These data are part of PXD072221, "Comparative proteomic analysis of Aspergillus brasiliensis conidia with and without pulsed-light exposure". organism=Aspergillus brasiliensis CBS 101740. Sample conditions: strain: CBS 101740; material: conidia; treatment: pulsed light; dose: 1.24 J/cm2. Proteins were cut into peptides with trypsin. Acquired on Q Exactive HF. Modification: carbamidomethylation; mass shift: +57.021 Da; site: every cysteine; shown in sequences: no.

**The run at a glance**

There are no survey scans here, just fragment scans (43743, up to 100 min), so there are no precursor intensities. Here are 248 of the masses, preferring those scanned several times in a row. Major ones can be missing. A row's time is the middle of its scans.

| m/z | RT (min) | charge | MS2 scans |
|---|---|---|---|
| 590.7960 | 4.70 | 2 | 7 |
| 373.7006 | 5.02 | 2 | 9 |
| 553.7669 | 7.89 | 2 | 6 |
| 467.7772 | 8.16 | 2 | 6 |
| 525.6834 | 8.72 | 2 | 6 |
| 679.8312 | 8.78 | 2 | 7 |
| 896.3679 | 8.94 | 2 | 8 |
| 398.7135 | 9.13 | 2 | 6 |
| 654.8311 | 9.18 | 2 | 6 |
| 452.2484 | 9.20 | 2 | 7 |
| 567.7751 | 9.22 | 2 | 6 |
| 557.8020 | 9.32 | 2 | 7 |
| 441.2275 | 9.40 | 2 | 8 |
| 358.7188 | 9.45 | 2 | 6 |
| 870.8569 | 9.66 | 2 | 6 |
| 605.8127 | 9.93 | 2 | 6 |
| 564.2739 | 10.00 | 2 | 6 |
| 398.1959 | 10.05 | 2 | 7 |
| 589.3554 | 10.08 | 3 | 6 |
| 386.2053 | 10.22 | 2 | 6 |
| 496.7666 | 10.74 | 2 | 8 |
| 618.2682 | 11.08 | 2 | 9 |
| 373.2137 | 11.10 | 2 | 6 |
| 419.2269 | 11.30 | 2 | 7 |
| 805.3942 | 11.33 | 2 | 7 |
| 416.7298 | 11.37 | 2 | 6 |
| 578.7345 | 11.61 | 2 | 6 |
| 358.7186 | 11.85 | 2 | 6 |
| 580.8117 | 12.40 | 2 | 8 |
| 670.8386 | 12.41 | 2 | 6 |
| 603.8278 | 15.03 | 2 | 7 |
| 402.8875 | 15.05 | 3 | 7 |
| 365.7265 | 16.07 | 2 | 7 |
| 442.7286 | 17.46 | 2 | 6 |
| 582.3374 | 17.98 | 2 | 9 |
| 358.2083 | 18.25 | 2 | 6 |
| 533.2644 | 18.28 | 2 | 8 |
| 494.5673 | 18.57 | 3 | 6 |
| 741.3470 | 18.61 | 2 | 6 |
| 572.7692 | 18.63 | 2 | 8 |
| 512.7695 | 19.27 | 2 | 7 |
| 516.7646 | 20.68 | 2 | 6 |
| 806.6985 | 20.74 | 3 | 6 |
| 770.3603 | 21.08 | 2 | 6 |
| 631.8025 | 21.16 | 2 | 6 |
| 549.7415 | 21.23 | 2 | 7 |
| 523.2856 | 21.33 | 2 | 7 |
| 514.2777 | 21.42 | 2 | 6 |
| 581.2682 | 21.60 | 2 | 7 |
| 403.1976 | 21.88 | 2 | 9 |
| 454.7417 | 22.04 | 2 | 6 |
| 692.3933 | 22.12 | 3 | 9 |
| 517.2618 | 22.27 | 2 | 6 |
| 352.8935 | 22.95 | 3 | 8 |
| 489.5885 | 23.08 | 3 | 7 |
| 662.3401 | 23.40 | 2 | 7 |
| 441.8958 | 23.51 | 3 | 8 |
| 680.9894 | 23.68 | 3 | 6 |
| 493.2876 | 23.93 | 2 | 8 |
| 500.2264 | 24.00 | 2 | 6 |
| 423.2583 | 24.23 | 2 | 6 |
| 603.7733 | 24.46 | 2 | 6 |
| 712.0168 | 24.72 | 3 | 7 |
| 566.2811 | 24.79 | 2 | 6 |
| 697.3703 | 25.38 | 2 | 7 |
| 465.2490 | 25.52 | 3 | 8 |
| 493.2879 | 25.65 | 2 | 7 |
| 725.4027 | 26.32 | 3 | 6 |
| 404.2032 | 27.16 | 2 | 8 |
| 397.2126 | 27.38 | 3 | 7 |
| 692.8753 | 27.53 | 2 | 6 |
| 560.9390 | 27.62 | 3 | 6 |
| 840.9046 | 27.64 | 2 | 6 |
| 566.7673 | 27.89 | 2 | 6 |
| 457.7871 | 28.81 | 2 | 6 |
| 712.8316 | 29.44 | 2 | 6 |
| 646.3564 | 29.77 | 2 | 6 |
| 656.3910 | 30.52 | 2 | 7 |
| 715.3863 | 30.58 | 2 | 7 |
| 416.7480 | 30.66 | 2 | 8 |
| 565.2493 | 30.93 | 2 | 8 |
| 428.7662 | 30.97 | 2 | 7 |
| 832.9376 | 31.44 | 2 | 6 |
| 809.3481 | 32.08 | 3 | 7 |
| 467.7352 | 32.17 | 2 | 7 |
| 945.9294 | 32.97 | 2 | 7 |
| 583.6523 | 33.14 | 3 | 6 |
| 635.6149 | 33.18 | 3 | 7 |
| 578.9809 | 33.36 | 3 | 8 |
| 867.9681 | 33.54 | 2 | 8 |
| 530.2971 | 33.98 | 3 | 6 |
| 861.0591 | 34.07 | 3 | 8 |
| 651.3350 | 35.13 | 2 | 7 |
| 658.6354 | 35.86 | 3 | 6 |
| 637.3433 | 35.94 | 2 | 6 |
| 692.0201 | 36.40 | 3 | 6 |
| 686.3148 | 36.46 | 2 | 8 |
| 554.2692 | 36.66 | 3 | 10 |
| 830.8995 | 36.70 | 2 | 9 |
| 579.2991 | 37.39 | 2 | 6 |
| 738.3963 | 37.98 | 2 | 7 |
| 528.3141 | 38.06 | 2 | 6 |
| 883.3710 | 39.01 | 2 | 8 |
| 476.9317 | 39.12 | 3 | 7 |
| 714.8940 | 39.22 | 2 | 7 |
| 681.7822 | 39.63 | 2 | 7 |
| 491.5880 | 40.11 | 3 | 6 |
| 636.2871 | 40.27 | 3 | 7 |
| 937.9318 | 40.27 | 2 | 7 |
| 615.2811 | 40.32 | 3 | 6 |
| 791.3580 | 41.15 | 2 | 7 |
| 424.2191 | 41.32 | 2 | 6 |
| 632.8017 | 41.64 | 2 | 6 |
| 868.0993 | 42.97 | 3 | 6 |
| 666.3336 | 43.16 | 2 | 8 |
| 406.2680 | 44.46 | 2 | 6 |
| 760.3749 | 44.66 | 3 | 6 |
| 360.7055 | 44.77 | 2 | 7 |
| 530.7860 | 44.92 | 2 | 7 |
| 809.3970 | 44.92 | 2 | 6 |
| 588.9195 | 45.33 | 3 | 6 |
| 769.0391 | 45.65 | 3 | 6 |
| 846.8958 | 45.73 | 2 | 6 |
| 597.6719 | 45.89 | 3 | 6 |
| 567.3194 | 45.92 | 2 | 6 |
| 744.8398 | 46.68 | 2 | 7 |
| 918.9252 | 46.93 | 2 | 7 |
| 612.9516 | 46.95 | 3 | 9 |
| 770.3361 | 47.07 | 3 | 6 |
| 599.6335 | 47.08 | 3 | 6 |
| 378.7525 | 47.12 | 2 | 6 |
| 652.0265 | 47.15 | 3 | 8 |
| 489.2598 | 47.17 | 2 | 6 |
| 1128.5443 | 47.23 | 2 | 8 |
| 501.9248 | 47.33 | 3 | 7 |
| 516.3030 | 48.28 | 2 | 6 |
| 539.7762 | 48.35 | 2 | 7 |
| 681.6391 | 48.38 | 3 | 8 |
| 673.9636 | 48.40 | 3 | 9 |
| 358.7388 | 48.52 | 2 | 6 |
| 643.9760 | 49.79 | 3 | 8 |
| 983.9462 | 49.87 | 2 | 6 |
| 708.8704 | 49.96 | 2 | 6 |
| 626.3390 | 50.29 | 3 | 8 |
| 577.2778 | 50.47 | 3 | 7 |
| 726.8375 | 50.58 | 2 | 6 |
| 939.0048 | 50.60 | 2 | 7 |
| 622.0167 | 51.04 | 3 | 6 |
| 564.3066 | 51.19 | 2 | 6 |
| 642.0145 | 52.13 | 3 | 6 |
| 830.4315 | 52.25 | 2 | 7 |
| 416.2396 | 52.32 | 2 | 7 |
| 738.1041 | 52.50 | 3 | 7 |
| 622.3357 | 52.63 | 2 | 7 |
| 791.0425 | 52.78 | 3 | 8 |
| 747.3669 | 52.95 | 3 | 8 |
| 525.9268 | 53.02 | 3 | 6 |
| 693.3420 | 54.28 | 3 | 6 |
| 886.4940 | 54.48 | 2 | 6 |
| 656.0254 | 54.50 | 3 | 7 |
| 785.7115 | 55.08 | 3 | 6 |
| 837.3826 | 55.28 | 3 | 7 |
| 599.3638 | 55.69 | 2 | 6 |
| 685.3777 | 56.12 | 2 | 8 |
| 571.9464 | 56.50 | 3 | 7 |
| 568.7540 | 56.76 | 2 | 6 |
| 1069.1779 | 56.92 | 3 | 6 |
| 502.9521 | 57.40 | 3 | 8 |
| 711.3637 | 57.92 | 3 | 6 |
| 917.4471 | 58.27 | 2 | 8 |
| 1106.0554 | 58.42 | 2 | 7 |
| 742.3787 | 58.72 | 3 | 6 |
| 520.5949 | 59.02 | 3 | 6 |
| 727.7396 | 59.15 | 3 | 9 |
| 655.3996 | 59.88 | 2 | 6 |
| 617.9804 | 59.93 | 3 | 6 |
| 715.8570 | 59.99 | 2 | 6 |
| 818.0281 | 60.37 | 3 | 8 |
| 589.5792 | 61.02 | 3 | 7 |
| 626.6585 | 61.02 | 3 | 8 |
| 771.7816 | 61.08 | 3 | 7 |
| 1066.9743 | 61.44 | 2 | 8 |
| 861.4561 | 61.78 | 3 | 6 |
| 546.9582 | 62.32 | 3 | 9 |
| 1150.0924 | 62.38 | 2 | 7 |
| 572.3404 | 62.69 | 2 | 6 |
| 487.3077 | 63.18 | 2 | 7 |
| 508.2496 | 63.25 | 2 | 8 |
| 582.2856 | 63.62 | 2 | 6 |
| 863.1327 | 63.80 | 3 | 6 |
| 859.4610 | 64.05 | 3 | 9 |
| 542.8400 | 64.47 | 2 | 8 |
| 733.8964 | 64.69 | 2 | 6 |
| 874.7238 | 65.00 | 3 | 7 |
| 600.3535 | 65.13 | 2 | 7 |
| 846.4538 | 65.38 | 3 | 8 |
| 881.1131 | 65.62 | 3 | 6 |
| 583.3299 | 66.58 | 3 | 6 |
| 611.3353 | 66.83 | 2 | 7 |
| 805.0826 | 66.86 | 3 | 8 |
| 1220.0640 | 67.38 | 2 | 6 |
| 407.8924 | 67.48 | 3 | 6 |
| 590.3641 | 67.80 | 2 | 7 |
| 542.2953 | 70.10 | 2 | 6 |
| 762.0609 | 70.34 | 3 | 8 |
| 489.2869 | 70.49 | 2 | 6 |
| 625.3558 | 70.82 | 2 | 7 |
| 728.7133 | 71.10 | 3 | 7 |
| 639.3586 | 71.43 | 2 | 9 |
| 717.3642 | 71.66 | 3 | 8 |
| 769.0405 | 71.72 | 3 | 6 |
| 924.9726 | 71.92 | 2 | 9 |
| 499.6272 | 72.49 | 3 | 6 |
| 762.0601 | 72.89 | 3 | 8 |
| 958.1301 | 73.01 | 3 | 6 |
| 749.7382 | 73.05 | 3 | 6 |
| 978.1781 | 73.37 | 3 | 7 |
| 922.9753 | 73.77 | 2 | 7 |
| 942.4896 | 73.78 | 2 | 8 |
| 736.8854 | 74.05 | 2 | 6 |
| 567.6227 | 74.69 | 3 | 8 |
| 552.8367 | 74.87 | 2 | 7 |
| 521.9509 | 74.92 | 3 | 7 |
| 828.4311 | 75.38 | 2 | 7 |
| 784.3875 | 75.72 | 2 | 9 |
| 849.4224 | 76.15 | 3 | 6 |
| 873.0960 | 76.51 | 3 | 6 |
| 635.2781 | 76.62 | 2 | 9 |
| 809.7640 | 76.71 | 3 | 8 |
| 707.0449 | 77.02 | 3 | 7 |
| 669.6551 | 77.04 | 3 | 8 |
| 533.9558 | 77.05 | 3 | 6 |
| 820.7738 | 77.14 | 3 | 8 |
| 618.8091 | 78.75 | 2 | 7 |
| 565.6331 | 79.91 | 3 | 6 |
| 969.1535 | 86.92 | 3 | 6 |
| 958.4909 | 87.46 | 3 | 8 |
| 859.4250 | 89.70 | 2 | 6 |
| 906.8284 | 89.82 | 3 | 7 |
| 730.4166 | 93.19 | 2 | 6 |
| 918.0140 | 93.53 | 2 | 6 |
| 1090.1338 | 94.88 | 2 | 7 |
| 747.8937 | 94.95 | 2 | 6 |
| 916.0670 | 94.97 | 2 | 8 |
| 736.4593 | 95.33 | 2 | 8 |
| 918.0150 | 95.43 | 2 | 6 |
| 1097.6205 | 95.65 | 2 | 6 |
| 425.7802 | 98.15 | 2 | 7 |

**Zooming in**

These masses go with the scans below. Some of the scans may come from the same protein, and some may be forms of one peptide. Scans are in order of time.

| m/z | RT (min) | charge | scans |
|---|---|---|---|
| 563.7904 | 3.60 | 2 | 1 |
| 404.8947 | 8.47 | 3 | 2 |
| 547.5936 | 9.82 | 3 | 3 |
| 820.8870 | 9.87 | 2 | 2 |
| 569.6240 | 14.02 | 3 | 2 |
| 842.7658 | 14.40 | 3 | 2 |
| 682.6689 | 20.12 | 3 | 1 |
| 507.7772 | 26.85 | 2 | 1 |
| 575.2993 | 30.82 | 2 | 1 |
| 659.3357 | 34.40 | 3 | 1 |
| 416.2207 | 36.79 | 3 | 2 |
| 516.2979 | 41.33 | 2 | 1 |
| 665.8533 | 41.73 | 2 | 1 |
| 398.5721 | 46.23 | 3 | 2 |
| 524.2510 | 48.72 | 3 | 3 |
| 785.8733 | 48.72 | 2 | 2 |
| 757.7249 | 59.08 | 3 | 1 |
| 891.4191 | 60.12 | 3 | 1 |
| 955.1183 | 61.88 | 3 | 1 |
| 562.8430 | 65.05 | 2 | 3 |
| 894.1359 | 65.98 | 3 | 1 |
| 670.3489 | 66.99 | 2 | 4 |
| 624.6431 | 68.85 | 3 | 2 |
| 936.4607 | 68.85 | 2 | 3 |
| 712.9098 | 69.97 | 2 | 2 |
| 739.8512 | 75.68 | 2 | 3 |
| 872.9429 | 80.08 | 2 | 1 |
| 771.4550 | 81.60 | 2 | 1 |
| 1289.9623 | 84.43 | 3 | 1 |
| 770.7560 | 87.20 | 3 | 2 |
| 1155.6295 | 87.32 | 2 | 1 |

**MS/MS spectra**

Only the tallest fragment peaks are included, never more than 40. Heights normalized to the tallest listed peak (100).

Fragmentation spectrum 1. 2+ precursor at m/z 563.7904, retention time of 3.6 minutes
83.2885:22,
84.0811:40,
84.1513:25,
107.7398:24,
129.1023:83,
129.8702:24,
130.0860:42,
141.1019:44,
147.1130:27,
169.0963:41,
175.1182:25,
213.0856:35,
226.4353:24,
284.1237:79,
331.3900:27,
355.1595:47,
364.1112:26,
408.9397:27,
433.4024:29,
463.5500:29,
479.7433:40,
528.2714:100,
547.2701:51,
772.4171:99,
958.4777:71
Ion assignments: 147.1130 = y1, 547.2701 = y5, 772.4171 = y7, 958.4777 = y9, 479.7433 = y9 2+, 528.2714 = y10 2+, 169.0963 = b2, 284.1237 = b3, 355.1595 = b4, 129.1023 = y1-H2O, 130.0860 = y1-NH3, 141.1019 = a2, 213.0856 = internal PD, 84.0811 = immonium K-NH3
Peptide call: APDAPKPSSEK
ID confidence: 99%
Close rivals: none found
Protein: dihydrolipoyllysine-residue succinyltransferase (ASPBRDRAFT_114959, A0A1L9V3A7)

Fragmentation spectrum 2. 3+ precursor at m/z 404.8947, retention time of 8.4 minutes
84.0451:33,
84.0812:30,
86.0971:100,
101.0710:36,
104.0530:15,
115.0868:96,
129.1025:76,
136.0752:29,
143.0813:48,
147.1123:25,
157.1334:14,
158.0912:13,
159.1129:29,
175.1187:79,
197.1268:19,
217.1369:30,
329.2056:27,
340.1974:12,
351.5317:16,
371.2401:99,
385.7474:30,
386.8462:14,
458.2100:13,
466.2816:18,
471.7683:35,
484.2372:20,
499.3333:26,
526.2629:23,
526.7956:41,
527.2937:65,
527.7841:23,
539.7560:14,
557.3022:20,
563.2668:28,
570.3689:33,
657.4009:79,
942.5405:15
Ion assignments: 175.1187 = y1, 371.2401 = y3, 499.3333 = y4, 570.3689 = y5, 657.4009 = y6, 329.2056 = y6 2+, 385.7474 = y7 2+, 942.5405 = y9, 471.7683 = y9 2+, 143.0813 = b2, 158.0912 = y1-NH3, 526.7956 = y10-H2O 2+, 527.2937 = y10-NH3 2+, 115.0868 = a2, 197.1268 = internal PV, 84.0451 = immonium Q-NH3, 84.0812 = immonium K-NH3, 86.0971 = immonium L/I, 101.0710 = immonium Q
Peptide call: AAQGDLSAKPVR
ID confidence: 99%
Close rivals: none found
Protein: Hyaluronan/mRNA-binding protein domain-containing protein (ASPBRDRAFT_51804, A0A1L9UWQ5)

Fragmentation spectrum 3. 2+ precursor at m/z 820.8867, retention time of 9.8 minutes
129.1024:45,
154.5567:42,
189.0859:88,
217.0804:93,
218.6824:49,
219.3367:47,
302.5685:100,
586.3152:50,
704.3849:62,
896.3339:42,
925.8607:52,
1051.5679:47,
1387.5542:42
Ion assignments: 704.3849 = y6, 1051.5679 = y9, 217.0804 = b2, 129.1024 = y1-H2O, 189.0859 = a2
Peptide call: SEEEDAYIKGKEDK
ID confidence: 60%
Close rivals: none found
Protein: Hyaluronan/mRNA-binding protein domain-containing protein (ASPBRDRAFT_51804, A0A1L9UWQ5), if the peptide is right

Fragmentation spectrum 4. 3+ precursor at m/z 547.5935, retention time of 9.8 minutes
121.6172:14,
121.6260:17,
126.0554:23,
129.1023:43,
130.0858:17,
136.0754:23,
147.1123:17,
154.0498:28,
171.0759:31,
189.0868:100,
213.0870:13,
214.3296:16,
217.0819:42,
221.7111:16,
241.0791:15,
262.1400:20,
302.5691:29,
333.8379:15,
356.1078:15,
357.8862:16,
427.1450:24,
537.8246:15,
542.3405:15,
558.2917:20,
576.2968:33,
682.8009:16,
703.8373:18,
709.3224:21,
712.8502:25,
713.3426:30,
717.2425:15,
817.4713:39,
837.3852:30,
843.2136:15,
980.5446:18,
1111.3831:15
Ion assignments: 147.1123 = y1, 262.1400 = y2, 576.2968 = y5, 817.4713 = y7, 980.5446 = y8, 712.8502 = y12 2+, 217.0819 = b2, 129.1023 = y1-H2O, 130.0858 = y1-NH3, 558.2917 = y5-H2O, 703.8373 = y12-H2O 2+, 189.0868 = a2, 136.0754 = immonium Y
Peptide call: SEEEDAYIKGKEDK
ID confidence: 90%
Close rivals: none found
Protein: Hyaluronan/mRNA-binding protein domain-containing protein (ASPBRDRAFT_51804, A0A1L9UWQ5)

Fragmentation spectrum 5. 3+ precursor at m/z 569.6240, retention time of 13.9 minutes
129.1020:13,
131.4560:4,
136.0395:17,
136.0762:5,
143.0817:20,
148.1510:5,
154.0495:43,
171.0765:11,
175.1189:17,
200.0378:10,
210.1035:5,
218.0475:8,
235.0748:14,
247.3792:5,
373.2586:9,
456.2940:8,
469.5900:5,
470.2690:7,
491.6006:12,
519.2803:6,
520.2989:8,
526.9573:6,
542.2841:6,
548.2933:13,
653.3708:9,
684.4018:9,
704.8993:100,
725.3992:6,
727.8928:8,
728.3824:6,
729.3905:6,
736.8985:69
Ion assignments: -
Peptide call: unidentified

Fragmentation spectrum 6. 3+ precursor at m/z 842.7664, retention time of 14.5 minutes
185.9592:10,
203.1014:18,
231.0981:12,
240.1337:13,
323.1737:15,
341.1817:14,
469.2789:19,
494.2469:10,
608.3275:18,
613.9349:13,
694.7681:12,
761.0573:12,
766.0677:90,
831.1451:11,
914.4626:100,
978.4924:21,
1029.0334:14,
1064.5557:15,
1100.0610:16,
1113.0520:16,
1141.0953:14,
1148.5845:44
Ion assignments: 608.3275 = y11 2+, 914.4626 = y17 2+, 978.4924 = y18 2+, 1029.0334 = y19 2+, 1064.5557 = y20 2+, 1100.0610 = y21 2+, 1148.5845 = y22 2+, 766.0677 = y22 3+, 231.0981 = b2, 341.1817 = b7-H2O 2+, 203.1014 = a2, 240.1337 = internal PAA, 469.2789 = internal PAATK
Peptide call: TEPAATKPLASEDTKPSVGGREER
ID confidence: 90%
Close rivals: none found
Protein: dihydrolipoyllysine-residue succinyltransferase (ASPBRDRAFT_114959, A0A1L9V3A7)

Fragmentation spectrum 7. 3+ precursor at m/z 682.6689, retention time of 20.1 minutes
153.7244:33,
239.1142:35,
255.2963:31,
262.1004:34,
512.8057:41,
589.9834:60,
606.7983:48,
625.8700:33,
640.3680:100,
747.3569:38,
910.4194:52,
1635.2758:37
Ion assignments: 747.3569 = y6, 910.4194 = y7, 239.1142 = b2
Peptide call: THSASITAGPNVYEADEKR
ID confidence: 60%
Close rivals: none found
Protein: Sm protein F (ASPBRDRAFT_78787, A0A1L9U584), if the peptide is right

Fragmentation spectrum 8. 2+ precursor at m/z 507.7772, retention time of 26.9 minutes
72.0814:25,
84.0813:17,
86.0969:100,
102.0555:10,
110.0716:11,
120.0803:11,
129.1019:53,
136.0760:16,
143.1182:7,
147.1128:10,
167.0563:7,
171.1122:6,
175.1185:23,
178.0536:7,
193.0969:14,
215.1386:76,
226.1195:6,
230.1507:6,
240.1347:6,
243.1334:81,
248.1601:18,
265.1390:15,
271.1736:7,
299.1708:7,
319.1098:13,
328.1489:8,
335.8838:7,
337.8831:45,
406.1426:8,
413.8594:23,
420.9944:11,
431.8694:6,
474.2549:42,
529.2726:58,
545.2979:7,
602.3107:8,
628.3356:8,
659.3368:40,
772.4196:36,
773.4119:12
Ion assignments: 147.1128 = y1, 248.1601 = y2, 474.2549 = y4, 545.2979 = y5, 602.3107 = y6, 659.3368 = y7, 772.4196 = y8, 243.1334 = b2, 129.1019 = y1-H2O, 230.1507 = y2-H2O, 215.1386 = a2, 143.1182 = internal LG-CO, 171.1122 = internal LG, 226.1195 = internal GAP, 299.1708 = internal LGGA, 328.1489 = internal PET, 84.0813 = immonium K-NH3, 86.0969 = immonium L/I, 102.0555 = immonium E
Peptide call: LELGGAPETK
ID confidence: 99%
Close rivals: none found
Protein: dihydrolipoyllysine-residue succinyltransferase (ASPBRDRAFT_114959, A0A1L9V3A7)

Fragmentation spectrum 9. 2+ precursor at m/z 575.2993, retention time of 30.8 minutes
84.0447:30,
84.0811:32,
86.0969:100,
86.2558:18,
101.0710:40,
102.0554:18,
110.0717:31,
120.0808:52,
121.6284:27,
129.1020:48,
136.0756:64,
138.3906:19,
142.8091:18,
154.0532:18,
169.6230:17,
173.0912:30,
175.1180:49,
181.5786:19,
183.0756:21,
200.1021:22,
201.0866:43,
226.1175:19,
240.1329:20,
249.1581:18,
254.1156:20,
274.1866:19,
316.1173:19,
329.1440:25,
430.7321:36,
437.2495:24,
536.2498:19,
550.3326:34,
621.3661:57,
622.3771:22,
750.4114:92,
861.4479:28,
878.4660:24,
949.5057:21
Ion assignments: 175.1180 = y1, 274.1866 = y2, 437.2495 = y3, 550.3326 = y4, 621.3661 = y5, 750.4114 = y6, 878.4660 = y7, 949.5057 = y8, 201.0866 = b2, 861.4479 = y7-NH3, 430.7321 = y7-H2O 2+, 183.0756 = b2-H2O, 254.1156 = b3-H2O, 102.0554 = a1, 173.0912 = a2, 200.1021 = internal AQ, 329.1440 = internal AQE, 84.0447 = immonium E-H2O, 86.0969 = immonium L/I, 101.0710 = immonium Q, 136.0756 = immonium Y
Peptide call: EAAQEALYVR
ID confidence: 99%
Close rivals: none found
Protein: ATPase inhibitor, mitochondrial (ASPBRDRAFT_554932, A0A1L9UMH5)

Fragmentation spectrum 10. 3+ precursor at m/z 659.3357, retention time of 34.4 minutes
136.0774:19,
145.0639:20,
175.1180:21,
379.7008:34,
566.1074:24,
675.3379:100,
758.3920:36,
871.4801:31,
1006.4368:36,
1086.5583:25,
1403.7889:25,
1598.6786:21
Ion assignments: 175.1180 = y1, 675.3379 = y7, 1006.4368 = y10, 758.3920 = b7, 379.7008 = b7 2+, 871.4801 = b8
Peptide call: HLHEALGLVDTDPSATSGR
ID confidence: 90%
Close rivals: none found
Protein: PH domain-containing protein (ASPBRDRAFT_53404, A0A1L9UNP8)

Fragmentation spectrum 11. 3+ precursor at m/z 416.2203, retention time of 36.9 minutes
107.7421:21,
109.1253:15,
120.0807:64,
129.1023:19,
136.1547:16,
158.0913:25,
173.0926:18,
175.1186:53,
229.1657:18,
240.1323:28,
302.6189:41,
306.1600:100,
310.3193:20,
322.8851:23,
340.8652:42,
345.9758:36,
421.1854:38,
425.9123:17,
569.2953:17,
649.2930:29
Ion assignments: 175.1186 = y1, 306.1600 = y2, 421.1854 = y3, 649.2930 = y5, 158.0913 = y1-NH3, 240.1323 = b2-H2O
Peptide call: EKNILEVDMR
ID confidence: 90%
Close rivals: none found
Protein: Hyaluronan/mRNA-binding protein domain-containing protein (ASPBRDRAFT_51804, A0A1L9UWQ5)

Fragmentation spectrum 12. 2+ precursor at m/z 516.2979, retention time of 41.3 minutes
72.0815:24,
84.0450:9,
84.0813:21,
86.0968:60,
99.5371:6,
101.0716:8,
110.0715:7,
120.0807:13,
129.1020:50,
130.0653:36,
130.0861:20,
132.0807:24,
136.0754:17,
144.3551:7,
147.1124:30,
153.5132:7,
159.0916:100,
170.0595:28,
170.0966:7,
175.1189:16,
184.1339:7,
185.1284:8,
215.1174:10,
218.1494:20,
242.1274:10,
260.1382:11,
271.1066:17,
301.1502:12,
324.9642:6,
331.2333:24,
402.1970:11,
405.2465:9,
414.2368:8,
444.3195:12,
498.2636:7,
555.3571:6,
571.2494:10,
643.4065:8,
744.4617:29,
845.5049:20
Ion assignments: 147.1124 = y1, 218.1494 = y2, 331.2333 = y3, 444.3195 = y4, 643.4065 = y6, 744.4617 = y7, 845.5049 = y8, 129.1020 = y1-H2O, 130.0861 = y1-NH3, 571.2494 = b5-NH3, 260.1382 = a2, 185.1284 = internal AI, 301.1502 = internal TQA, 402.1970 = internal TTQA, 414.2368 = internal TQAI, 84.0450 = immonium Q-NH3, 84.0813 = immonium K-NH3, 86.0968 = immonium L/I, 101.0716 = immonium Q, 159.0916 = immonium W
Peptide call: WTTQAILAK
ID confidence: 99%
Close rivals: none found
Protein: Eukaryotic translation initiation factor 3 subunit D (ASPBRDRAFT_198517, A0A1L9UB42)

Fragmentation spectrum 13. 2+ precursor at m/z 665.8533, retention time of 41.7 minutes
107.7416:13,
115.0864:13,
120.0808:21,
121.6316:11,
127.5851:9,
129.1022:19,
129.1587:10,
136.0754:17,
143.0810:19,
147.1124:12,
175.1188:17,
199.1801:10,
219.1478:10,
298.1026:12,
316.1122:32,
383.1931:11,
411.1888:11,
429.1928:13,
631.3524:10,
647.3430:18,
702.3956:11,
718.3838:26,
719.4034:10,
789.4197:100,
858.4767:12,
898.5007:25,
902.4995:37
Ion assignments: 175.1188 = y1, 647.3430 = y6, 718.3838 = y7, 789.4197 = y8, 902.4995 = y9, 316.1122 = b3, 429.1928 = b4, 298.1026 = b3-H2O, 411.1888 = b4-H2O, 115.0864 = internal AA-CO, 143.0810 = internal AA
Peptide call: EGELIAANSTLGR
ID confidence: 99%
Close rivals: none found
Protein: Formamidase (ASPBRDRAFT_42370, A0A1L9ULW0)

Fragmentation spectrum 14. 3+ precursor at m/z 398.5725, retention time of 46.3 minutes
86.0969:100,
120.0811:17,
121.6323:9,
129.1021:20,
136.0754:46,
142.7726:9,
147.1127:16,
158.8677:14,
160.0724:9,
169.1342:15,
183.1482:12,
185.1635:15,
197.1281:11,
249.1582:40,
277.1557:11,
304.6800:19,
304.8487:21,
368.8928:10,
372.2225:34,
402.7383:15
Ion assignments: 147.1127 = y1, 372.2225 = y4, 304.6800 = y6 2+, 402.7383 = y8 2+, 277.1557 = b2, 129.1021 = y1-H2O, 249.1582 = a2, 169.1342 = internal PV-CO, 197.1281 = internal PV, 86.0969 = immonium L/I, 136.0754 = immonium Y
Peptide call: IYLPVHVPGAK
ID confidence: 98%
Close rivals: none found
Protein: Formamidase (ASPBRDRAFT_42370, A0A1L9ULW0)

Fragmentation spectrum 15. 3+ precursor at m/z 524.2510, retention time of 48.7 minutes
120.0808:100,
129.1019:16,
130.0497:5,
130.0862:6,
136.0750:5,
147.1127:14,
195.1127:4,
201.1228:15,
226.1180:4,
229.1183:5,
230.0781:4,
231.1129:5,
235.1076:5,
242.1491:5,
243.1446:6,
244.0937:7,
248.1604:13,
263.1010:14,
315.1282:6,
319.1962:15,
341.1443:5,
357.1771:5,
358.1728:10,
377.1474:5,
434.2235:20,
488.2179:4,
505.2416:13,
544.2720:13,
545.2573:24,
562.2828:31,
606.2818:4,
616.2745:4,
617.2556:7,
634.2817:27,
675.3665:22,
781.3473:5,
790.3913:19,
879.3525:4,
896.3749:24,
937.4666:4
Ion assignments: 147.1127 = y1, 248.1604 = y2, 319.1962 = y3, 434.2235 = y4, 562.2828 = y5, 675.3665 = y6, 790.3913 = y7, 937.4666 = y8, 243.1446 = b2, 358.1728 = b3, 505.2416 = b4, 634.2817 = b5, 781.3473 = b6, 896.3749 = b7, 129.1019 = y1-H2O, 130.0862 = y1-NH3, 544.2720 = y5-H2O, 545.2573 = y5-NH3, 226.1180 = b2-NH3, 341.1443 = b3-NH3, 488.2179 = b4-NH3, 616.2745 = b5-H2O, 617.2556 = b5-NH3, 879.3525 = b7-NH3, 201.1228 = internal DI-CO, 229.1183 = internal DI, 230.0781 = internal ND, 235.1076 = internal DF-CO, 242.1491 = internal IQ, 244.0937 = internal QD, 263.1010 = internal DF, 315.1282 = internal QDA, 357.1771 = internal DIQ, 377.1474 = internal NDF, 120.0808 = immonium F
Peptide call: KNDFEFDIQDATK
ID confidence: 99%
Close rivals: none found
Protein: Catalase (ASPBRDRAFT_35995, A0A1L9UYS1)

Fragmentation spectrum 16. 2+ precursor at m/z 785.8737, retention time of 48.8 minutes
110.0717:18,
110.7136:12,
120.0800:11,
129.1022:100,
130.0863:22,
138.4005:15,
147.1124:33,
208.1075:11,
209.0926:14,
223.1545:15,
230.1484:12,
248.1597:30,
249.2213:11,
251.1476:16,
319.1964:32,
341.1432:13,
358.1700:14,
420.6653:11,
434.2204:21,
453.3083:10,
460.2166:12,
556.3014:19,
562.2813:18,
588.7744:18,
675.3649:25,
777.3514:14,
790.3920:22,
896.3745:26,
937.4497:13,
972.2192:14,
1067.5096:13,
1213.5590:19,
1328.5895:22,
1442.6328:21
Same neutral mass as scan 15, at another charge and at about the same time. Recurring here: scan 15's y1, y2, y3, y4, y5, y6, y7 and y8.
Ion assignments: 147.1124 = y1, 248.1597 = y2, 319.1964 = y3, 434.2204 = y4, 562.2813 = y5, 675.3649 = y6, 790.3920 = y7, 937.4497 = y8, 1213.5590 = y10, 1328.5895 = y11, 1442.6328 = y12, 358.1700 = b3, 896.3745 = b7, 129.1022 = y1-H2O, 130.0863 = y1-NH3, 230.1484 = y2-H2O, 341.1432 = b3-NH3, 777.3514 = precursor-NH3 2+, 120.0800 = immonium F
Peptide call: KNDFEFDIQDATK
ID confidence: 99%
Close rivals: none found
Protein: Catalase (ASPBRDRAFT_35995, A0A1L9UYS1)

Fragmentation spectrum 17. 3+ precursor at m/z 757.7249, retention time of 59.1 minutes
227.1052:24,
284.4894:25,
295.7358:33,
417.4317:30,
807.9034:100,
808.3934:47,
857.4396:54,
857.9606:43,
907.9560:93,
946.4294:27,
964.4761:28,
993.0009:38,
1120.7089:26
Ion assignments: 807.9034 = y15 2+, 857.4396 = y16 2+, 907.9560 = y17 2+, 993.0009 = y19 2+
Peptide call: TGGAGLTVGGLEDDDGLLTTRPR
ID confidence: 60%
Close rivals: none found
Protein: Leo1-like protein (ASPBRDRAFT_175100, A0A1L9UQV9), if the peptide is right

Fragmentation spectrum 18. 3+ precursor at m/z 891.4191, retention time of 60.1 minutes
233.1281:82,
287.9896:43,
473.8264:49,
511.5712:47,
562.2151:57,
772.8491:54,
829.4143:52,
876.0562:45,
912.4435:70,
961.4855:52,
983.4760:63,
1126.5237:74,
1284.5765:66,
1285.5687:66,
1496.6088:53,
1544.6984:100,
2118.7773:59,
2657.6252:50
Ion assignments: -
Peptide call: no reliable match

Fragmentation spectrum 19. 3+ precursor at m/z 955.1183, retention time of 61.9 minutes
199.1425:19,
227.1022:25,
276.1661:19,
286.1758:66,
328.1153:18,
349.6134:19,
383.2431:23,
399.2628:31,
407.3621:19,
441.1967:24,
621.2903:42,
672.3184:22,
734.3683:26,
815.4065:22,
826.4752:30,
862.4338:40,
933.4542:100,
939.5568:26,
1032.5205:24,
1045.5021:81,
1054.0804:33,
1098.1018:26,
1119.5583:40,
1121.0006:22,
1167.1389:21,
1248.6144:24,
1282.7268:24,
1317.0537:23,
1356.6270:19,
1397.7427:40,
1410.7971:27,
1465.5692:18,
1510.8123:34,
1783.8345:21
Ion assignments: -
Peptide call: not identified

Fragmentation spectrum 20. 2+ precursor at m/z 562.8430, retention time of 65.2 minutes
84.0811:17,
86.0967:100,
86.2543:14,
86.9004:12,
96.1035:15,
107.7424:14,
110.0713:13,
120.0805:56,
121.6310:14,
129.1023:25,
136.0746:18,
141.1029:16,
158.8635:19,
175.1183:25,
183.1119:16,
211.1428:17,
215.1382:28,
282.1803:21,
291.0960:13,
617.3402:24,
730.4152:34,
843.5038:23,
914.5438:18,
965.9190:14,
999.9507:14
Ion assignments: 175.1183 = y1, 617.3402 = y6, 730.4152 = y7, 843.5038 = y8, 914.5438 = y9, 211.1428 = b2, 282.1803 = b3, 86.0967 = immonium L/I
Peptide call: LPALLSNLAGR
ID confidence: 99%
Close rivals: none found
Protein: V-type proton ATPase subunit H (ASPBRDRAFT_41634, A0A1L9UQP6)

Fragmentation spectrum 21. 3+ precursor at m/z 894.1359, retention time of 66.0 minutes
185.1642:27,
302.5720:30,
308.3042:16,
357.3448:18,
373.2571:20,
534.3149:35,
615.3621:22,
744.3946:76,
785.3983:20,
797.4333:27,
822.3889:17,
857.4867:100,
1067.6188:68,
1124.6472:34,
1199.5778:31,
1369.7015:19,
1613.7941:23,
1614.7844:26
Ion assignments: 373.2571 = y3, 615.3621 = y5, 744.3946 = y6, 857.4867 = y7, 1067.6188 = y9, 534.3149 = y9 2+, 1124.6472 = y10, 797.4333 = b8, 1613.7941 = b16, 185.1642 = a2, 1614.7844 = b16 M+1
Peptide call: IVGATAHFVTSDLDEGPIIEQNVVR
ID confidence: 90%
Close rivals: none found
Protein: ACT domain-containing protein (ASPBRDRAFT_27445, A0A1L9URV1)

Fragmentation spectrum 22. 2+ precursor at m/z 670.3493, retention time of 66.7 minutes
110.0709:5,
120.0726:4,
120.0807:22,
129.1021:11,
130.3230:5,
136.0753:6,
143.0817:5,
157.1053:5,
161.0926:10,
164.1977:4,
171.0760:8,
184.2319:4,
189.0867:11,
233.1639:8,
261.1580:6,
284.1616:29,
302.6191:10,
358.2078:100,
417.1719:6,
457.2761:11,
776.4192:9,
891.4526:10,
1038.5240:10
Ion assignments: 261.1580 = y3, 358.2078 = y4, 457.2761 = y5, 891.4526 = y9, 1038.5240 = y10, 189.0867 = b2, 129.1021 = y1-H2O, 171.0760 = b2-H2O, 284.1616 = b3-H2O, 161.0926 = a2, 120.0807 = immonium F
Peptide call: STLFDATFVPGGK
ID confidence: 99%
Close rivals: none found
Protein: Catalase (ASPBRDRAFT_35995, A0A1L9UYS1)

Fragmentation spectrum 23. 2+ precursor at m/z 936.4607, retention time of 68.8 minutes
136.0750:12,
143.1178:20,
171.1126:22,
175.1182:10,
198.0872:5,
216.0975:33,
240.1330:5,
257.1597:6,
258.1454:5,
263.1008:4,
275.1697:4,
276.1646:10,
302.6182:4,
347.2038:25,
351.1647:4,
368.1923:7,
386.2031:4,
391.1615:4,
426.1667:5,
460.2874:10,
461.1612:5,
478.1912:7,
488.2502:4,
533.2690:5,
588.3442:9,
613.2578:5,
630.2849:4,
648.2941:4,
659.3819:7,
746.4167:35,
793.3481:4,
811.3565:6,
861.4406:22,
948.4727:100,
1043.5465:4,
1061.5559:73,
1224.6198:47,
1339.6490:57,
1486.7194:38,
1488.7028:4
Ion assignments: 175.1182 = y1, 276.1646 = y2, 347.2038 = y3, 460.2874 = y4, 588.3442 = y5, 659.3819 = y6, 746.4167 = y7, 861.4406 = y8, 948.4727 = y9, 1061.5559 = y10, 1224.6198 = y11, 1339.6490 = y12, 1486.7194 = y13, 171.1126 = b2, 258.1454 = b3, 386.2031 = b4, 533.2690 = b5, 648.2941 = b6, 811.3565 = b7, 1043.5465 = y10-H2O, 240.1330 = b3-H2O, 368.1923 = b4-H2O, 630.2849 = b6-H2O, 793.3481 = b7-H2O, 143.1178 = a2, 198.0872 = internal SQ-H2O, 216.0975 = internal SQ, 263.1008 = internal FD, 391.1615 = internal QFD, 426.1667 = internal FDY, 478.1912 = internal SQFD, 136.0750 = immonium Y
Peptide call: GLSQFDYLSDSAQIATR
ID confidence: 99%
Close rivals: none found
Protein: Catalase (ASPBRDRAFT_35995, A0A1L9UYS1)

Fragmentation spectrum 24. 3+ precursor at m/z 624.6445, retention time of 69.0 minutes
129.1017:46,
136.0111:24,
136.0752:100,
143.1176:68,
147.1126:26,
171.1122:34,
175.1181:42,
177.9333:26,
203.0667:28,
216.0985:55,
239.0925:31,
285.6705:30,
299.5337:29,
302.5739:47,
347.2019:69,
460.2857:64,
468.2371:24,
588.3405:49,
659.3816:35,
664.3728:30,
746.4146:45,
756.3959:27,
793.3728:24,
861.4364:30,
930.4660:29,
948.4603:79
Same neutral mass as scan 23, at another charge and at about the same time. Recurring here: that scan's y1, y3, y4, y5, y6, y7, y8 and y9.
Ion assignments: 175.1181 = y1, 347.2019 = y3, 460.2857 = y4, 588.3405 = y5, 659.3816 = y6, 746.4146 = y7, 861.4364 = y8, 948.4603 = y9, 171.1122 = b2, 285.6705 = y5-H2O 2+, 930.4660 = y9-H2O, 143.1176 = a2, 203.0667 = internal SD, 216.0985 = internal SQ, 136.0752 = immonium Y
Peptide call: GLSQFDYLSDSAQIATR
ID confidence: 99%
Close rivals: none found
Protein: Catalase (ASPBRDRAFT_35995, A0A1L9UYS1)

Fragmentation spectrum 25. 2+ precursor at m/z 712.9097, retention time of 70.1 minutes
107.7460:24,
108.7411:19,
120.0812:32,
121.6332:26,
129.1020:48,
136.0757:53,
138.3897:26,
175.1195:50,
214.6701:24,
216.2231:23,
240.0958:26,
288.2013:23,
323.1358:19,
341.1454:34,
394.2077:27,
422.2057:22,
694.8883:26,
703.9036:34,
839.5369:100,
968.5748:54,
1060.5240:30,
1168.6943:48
Ion assignments: 175.1195 = y1, 288.2013 = y2, 839.5369 = y7, 968.5748 = y8, 1168.6943 = y10, 240.0958 = b2-NH3, 341.1454 = b3-NH3, 703.9036 = precursor-H2O 2+
Peptide call: QQTVEPLVEILR
ID confidence: 90%
Close rivals: none found
Protein: V-type proton ATPase subunit H (ASPBRDRAFT_41634, A0A1L9UQP6)

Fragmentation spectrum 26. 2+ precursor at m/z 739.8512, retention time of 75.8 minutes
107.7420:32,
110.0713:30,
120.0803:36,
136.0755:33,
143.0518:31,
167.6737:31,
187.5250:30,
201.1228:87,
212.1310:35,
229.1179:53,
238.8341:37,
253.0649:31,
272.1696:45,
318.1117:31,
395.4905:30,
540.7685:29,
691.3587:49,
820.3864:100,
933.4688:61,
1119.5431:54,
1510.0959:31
Ion assignments: 272.1696 = y2, 691.3587 = y6, 820.3864 = y7, 933.4688 = y8, 1119.5431 = y10, 229.1179 = b2, 201.1228 = a2, 318.1117 = internal MDA, 136.0755 = immonium Y
Peptide call: DLMDAIEAGQYPR
ID confidence: 99%
Close rivals: none found
Protein: Catalase (ASPBRDRAFT_35995, A0A1L9UYS1)

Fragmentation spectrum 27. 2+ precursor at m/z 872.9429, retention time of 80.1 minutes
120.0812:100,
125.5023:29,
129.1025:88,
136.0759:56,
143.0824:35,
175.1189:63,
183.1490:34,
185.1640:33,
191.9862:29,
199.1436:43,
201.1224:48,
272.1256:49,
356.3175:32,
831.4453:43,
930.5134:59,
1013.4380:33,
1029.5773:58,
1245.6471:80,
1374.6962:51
Ion assignments: 175.1189 = y1, 831.4453 = y7, 930.5134 = y8, 1029.5773 = y9, 1245.6471 = y11, 1374.6962 = y12, 143.0824 = b2, 272.1256 = b3, 199.1436 = internal VV
Peptide call: AAEVESEVVNQLMGLR
ID confidence: 90%
Close rivals: none found
Protein: PH domain-containing protein (ASPBRDRAFT_53404, A0A1L9UNP8)

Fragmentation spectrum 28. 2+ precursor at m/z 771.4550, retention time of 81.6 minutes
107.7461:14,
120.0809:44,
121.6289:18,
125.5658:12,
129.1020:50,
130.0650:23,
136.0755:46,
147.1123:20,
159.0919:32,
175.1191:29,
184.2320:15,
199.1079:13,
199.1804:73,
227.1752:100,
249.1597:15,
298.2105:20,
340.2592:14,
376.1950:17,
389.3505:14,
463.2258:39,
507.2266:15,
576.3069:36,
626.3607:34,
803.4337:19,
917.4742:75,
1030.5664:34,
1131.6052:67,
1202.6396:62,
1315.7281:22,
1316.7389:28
Ion assignments: 175.1191 = y1, 376.1950 = y3, 463.2258 = y4, 576.3069 = y5, 803.4337 = y7, 917.4742 = y8, 1030.5664 = y9, 1131.6052 = y10, 1202.6396 = y11, 1315.7281 = y12, 227.1752 = b2, 340.2592 = b3, 199.1804 = a2, 298.2105 = internal LLA, 1316.7389 = y12 M+1
Peptide call: LLLATLNNLLSSNR
ID confidence: 99%
Close rivals: none found
Protein: V-type proton ATPase subunit H (ASPBRDRAFT_41634, A0A1L9UQP6)

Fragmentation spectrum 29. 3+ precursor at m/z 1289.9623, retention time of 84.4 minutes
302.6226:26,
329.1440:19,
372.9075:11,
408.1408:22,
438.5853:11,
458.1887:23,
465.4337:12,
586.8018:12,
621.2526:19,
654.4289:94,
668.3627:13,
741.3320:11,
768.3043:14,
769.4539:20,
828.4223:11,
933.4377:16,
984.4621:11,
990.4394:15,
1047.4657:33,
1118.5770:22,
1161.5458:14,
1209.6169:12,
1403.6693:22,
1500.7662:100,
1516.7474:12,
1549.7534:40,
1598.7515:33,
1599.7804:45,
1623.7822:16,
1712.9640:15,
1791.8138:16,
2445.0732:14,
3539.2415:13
Ion assignments: 654.4289 = y6, 769.4539 = y7, 1118.5770 = y10, 1500.7662 = y14, 1549.7534 = y28 2+, 329.1440 = b3, 458.1887 = b4, 621.2526 = b5, 2445.0732 = b21-H2O, 408.1408 = internal DEY
Peptide call: NVDEYFPQTEQVAFCTSHIVPGIDFSDDPLLVGR as its M+2 isotope
ID confidence: 60%
Close rivals: none found
Protein: Catalase (ASPBRDRAFT_35995, A0A1L9UYS1), if the peptide is right

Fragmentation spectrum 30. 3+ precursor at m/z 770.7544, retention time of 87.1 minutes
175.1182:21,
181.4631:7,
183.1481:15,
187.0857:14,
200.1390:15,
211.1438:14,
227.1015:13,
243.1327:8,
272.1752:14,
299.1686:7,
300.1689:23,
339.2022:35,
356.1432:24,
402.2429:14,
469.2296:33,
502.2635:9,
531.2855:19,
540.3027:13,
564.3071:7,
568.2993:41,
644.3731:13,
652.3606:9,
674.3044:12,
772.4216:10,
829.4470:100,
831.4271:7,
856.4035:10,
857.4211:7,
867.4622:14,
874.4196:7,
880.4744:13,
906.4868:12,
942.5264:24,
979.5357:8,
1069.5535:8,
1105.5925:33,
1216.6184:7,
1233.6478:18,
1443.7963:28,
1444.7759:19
Ion assignments: 175.1182 = y1, 402.2429 = y3, 531.2855 = y4, 644.3731 = y5, 772.4216 = y6, 829.4470 = y7, 942.5264 = y8, 1105.5925 = y9, 1233.6478 = y10, 1443.7963 = y12, 300.1689 = b2, 867.4622 = b7, 1216.6184 = y10-NH3, 272.1752 = a2, 183.1481 = internal PI-CO, 211.1438 = internal PI, 227.1015 = internal PE, 243.1327 = internal EL, 299.1686 = internal IGQ, 339.2022 = internal PIQ, 356.1432 = internal PEE, 469.2296 = internal PEEL, 502.2635 = internal PIQY
Peptide call: LWPEELVPIQYIGQLELNR
ID confidence: 99%
Close rivals: none found
Protein: Catalase (ASPBRDRAFT_35995, A0A1L9UYS1)

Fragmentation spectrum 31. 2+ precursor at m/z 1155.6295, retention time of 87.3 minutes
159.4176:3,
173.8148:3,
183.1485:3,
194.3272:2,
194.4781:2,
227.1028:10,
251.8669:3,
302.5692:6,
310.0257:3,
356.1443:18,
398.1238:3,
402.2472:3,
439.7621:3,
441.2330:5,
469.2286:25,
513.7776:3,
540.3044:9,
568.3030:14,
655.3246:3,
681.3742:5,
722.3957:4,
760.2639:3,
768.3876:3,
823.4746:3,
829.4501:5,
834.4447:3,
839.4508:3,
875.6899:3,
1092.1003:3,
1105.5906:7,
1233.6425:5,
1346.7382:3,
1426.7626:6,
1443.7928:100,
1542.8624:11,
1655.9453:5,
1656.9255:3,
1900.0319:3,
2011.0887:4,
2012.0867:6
The same neutral mass as scan 30, in a different charge state and at about the same time. Recurring here: that scan's y3, y7, y9, y10 and y12.
Ion assignments: 402.2472 = y3, 829.4501 = y7, 1105.5906 = y9, 1233.6425 = y10, 1346.7382 = y11, 1443.7928 = y12, 722.3957 = y12 2+, 1542.8624 = y13, 1655.9453 = y14, 2011.0887 = y17, 768.3876 = b6, 1426.7626 = y12-NH3, 227.1028 = internal PE, 356.1443 = internal PEE, 469.2286 = internal PEEL, 2012.0867 = y17 M+1
Peptide call: LWPEELVPIQYIGQLELNR
ID confidence: 99%
Close rivals: none found
Protein: Catalase (ASPBRDRAFT_35995, A0A1L9UYS1)

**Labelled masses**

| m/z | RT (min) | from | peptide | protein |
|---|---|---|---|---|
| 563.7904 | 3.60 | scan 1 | APDAPKPSSEK | dihydrolipoyllysine-residue succinyltransferase (A0A1L9V3A7) |
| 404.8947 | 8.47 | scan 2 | AAQGDLSAKPVR | Hyaluronan/mRNA-binding protein domain-containing protein (A0A1L9UWQ5) |
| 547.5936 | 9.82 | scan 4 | SEEEDAYIKGKEDK | Hyaluronan/mRNA-binding protein domain-containing protein (A0A1L9UWQ5) |
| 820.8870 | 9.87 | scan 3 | SEEEDAYIKGKEDK (uncertain) | Hyaluronan/mRNA-binding protein domain-containing protein (A0A1L9UWQ5), if the peptide is right |
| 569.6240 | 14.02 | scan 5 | not assigned | - |
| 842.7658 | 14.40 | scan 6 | TEPAATKPLASEDTKPSVGGREER | dihydrolipoyllysine-residue succinyltransferase (A0A1L9V3A7) |
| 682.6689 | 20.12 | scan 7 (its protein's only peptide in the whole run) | THSASITAGPNVYEADEKR (uncertain) | Sm protein F (A0A1L9U584), if the peptide is right (rests on one peptide) |
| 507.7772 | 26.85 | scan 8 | LELGGAPETK | dihydrolipoyllysine-residue succinyltransferase (A0A1L9V3A7) |
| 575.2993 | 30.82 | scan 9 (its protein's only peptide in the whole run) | EAAQEALYVR | ATPase inhibitor, mitochondrial (A0A1L9UMH5) (rests on one peptide) |
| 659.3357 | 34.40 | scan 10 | HLHEALGLVDTDPSATSGR | PH domain-containing protein (A0A1L9UNP8) |
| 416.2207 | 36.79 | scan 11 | EKNILEVDMR | Hyaluronan/mRNA-binding protein domain-containing protein (A0A1L9UWQ5) |
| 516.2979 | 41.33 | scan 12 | WTTQAILAK | Eukaryotic translation initiation factor 3 subunit D (A0A1L9UB42) |
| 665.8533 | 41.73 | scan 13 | EGELIAANSTLGR | Formamidase (A0A1L9ULW0) |
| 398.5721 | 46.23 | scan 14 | IYLPVHVPGAK | Formamidase (A0A1L9ULW0) |
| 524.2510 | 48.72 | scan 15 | KNDFEFDIQDATK | Catalase (A0A1L9UYS1) |
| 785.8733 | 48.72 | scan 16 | KNDFEFDIQDATK | Catalase (A0A1L9UYS1) |
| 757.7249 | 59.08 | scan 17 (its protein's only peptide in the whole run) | TGGAGLTVGGLEDDDGLLTTRPR (uncertain) | Leo1-like protein (A0A1L9UQV9), if the peptide is right (rests on one peptide) |
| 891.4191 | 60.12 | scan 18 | not assigned | - |
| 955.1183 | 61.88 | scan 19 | not assigned | - |
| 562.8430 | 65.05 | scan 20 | LPALLSNLAGR | V-type proton ATPase subunit H (A0A1L9UQP6) |
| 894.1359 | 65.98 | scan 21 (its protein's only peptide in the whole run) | IVGATAHFVTSDLDEGPIIEQNVVR | ACT domain-containing protein (A0A1L9URV1) (rests on one peptide) |
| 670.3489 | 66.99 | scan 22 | STLFDATFVPGGK | Catalase (A0A1L9UYS1) |
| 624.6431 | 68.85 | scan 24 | GLSQFDYLSDSAQIATR | Catalase (A0A1L9UYS1) |
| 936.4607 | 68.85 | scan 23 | GLSQFDYLSDSAQIATR | Catalase (A0A1L9UYS1) |
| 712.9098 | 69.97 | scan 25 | QQTVEPLVEILR | V-type proton ATPase subunit H (A0A1L9UQP6) |
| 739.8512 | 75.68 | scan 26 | DLMDAIEAGQYPR | Catalase (A0A1L9UYS1) |
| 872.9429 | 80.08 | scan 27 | AAEVESEVVNQLMGLR | PH domain-containing protein (A0A1L9UNP8) |
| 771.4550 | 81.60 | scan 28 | LLLATLNNLLSSNR | V-type proton ATPase subunit H (A0A1L9UQP6) |
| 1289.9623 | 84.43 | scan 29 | NVDEYFPQTEQVAFCTSHIVPGIDFSDDPLLVGR as its M+2 isotope (uncertain) | Catalase (A0A1L9UYS1), if the peptide is right |
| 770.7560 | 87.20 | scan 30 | LWPEELVPIQYIGQLELNR | Catalase (A0A1L9UYS1) |
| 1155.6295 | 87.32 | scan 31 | LWPEELVPIQYIGQLELNR | Catalase (A0A1L9UYS1) |

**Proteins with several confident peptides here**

- Scans 1, 6 and 8: 3 peptides of dihydrolipoyllysine-residue succinyltransferase (ASPBRDRAFT_114959, A0A1L9V3A7). These scans cover residues 154-163, 190-200 and 212-235 of its 466 residues.
- Scans 2, 4 and 11: 3 peptides of Hyaluronan/mRNA-binding protein domain-containing protein (ASPBRDRAFT_51804, A0A1L9UWQ5). These scans cover residues 179-190, 211-224 and 233-242 of its 300 residues. Scan 3 may belong here too.
- Scans 10 and 27: 2 peptides of PH domain-containing protein (ASPBRDRAFT_53404, A0A1L9UNP8). These scans cover residues 244-259 and 293-311 of its 834 residues.
- Scans 13 and 14: 2 peptides of Formamidase (ASPBRDRAFT_42370, A0A1L9ULW0). These scans cover residues 175-187 and 241-251 of its 414 residues.
- Scans 15, 16, 22, 23, 24, 26, 30 and 31: 5 peptides of Catalase (ASPBRDRAFT_35995, A0A1L9UYS1). These scans cover residues 272-284, 297-328, 528-544 and 602-614 of its 723 residues. Scan 29 may belong here too.
- Scans 20, 25 and 28: 3 peptides of V-type proton ATPase subunit H (ASPBRDRAFT_41634, A0A1L9UQP6). These scans cover residues 208-219, 298-311 and 323-333 of its 478 residues.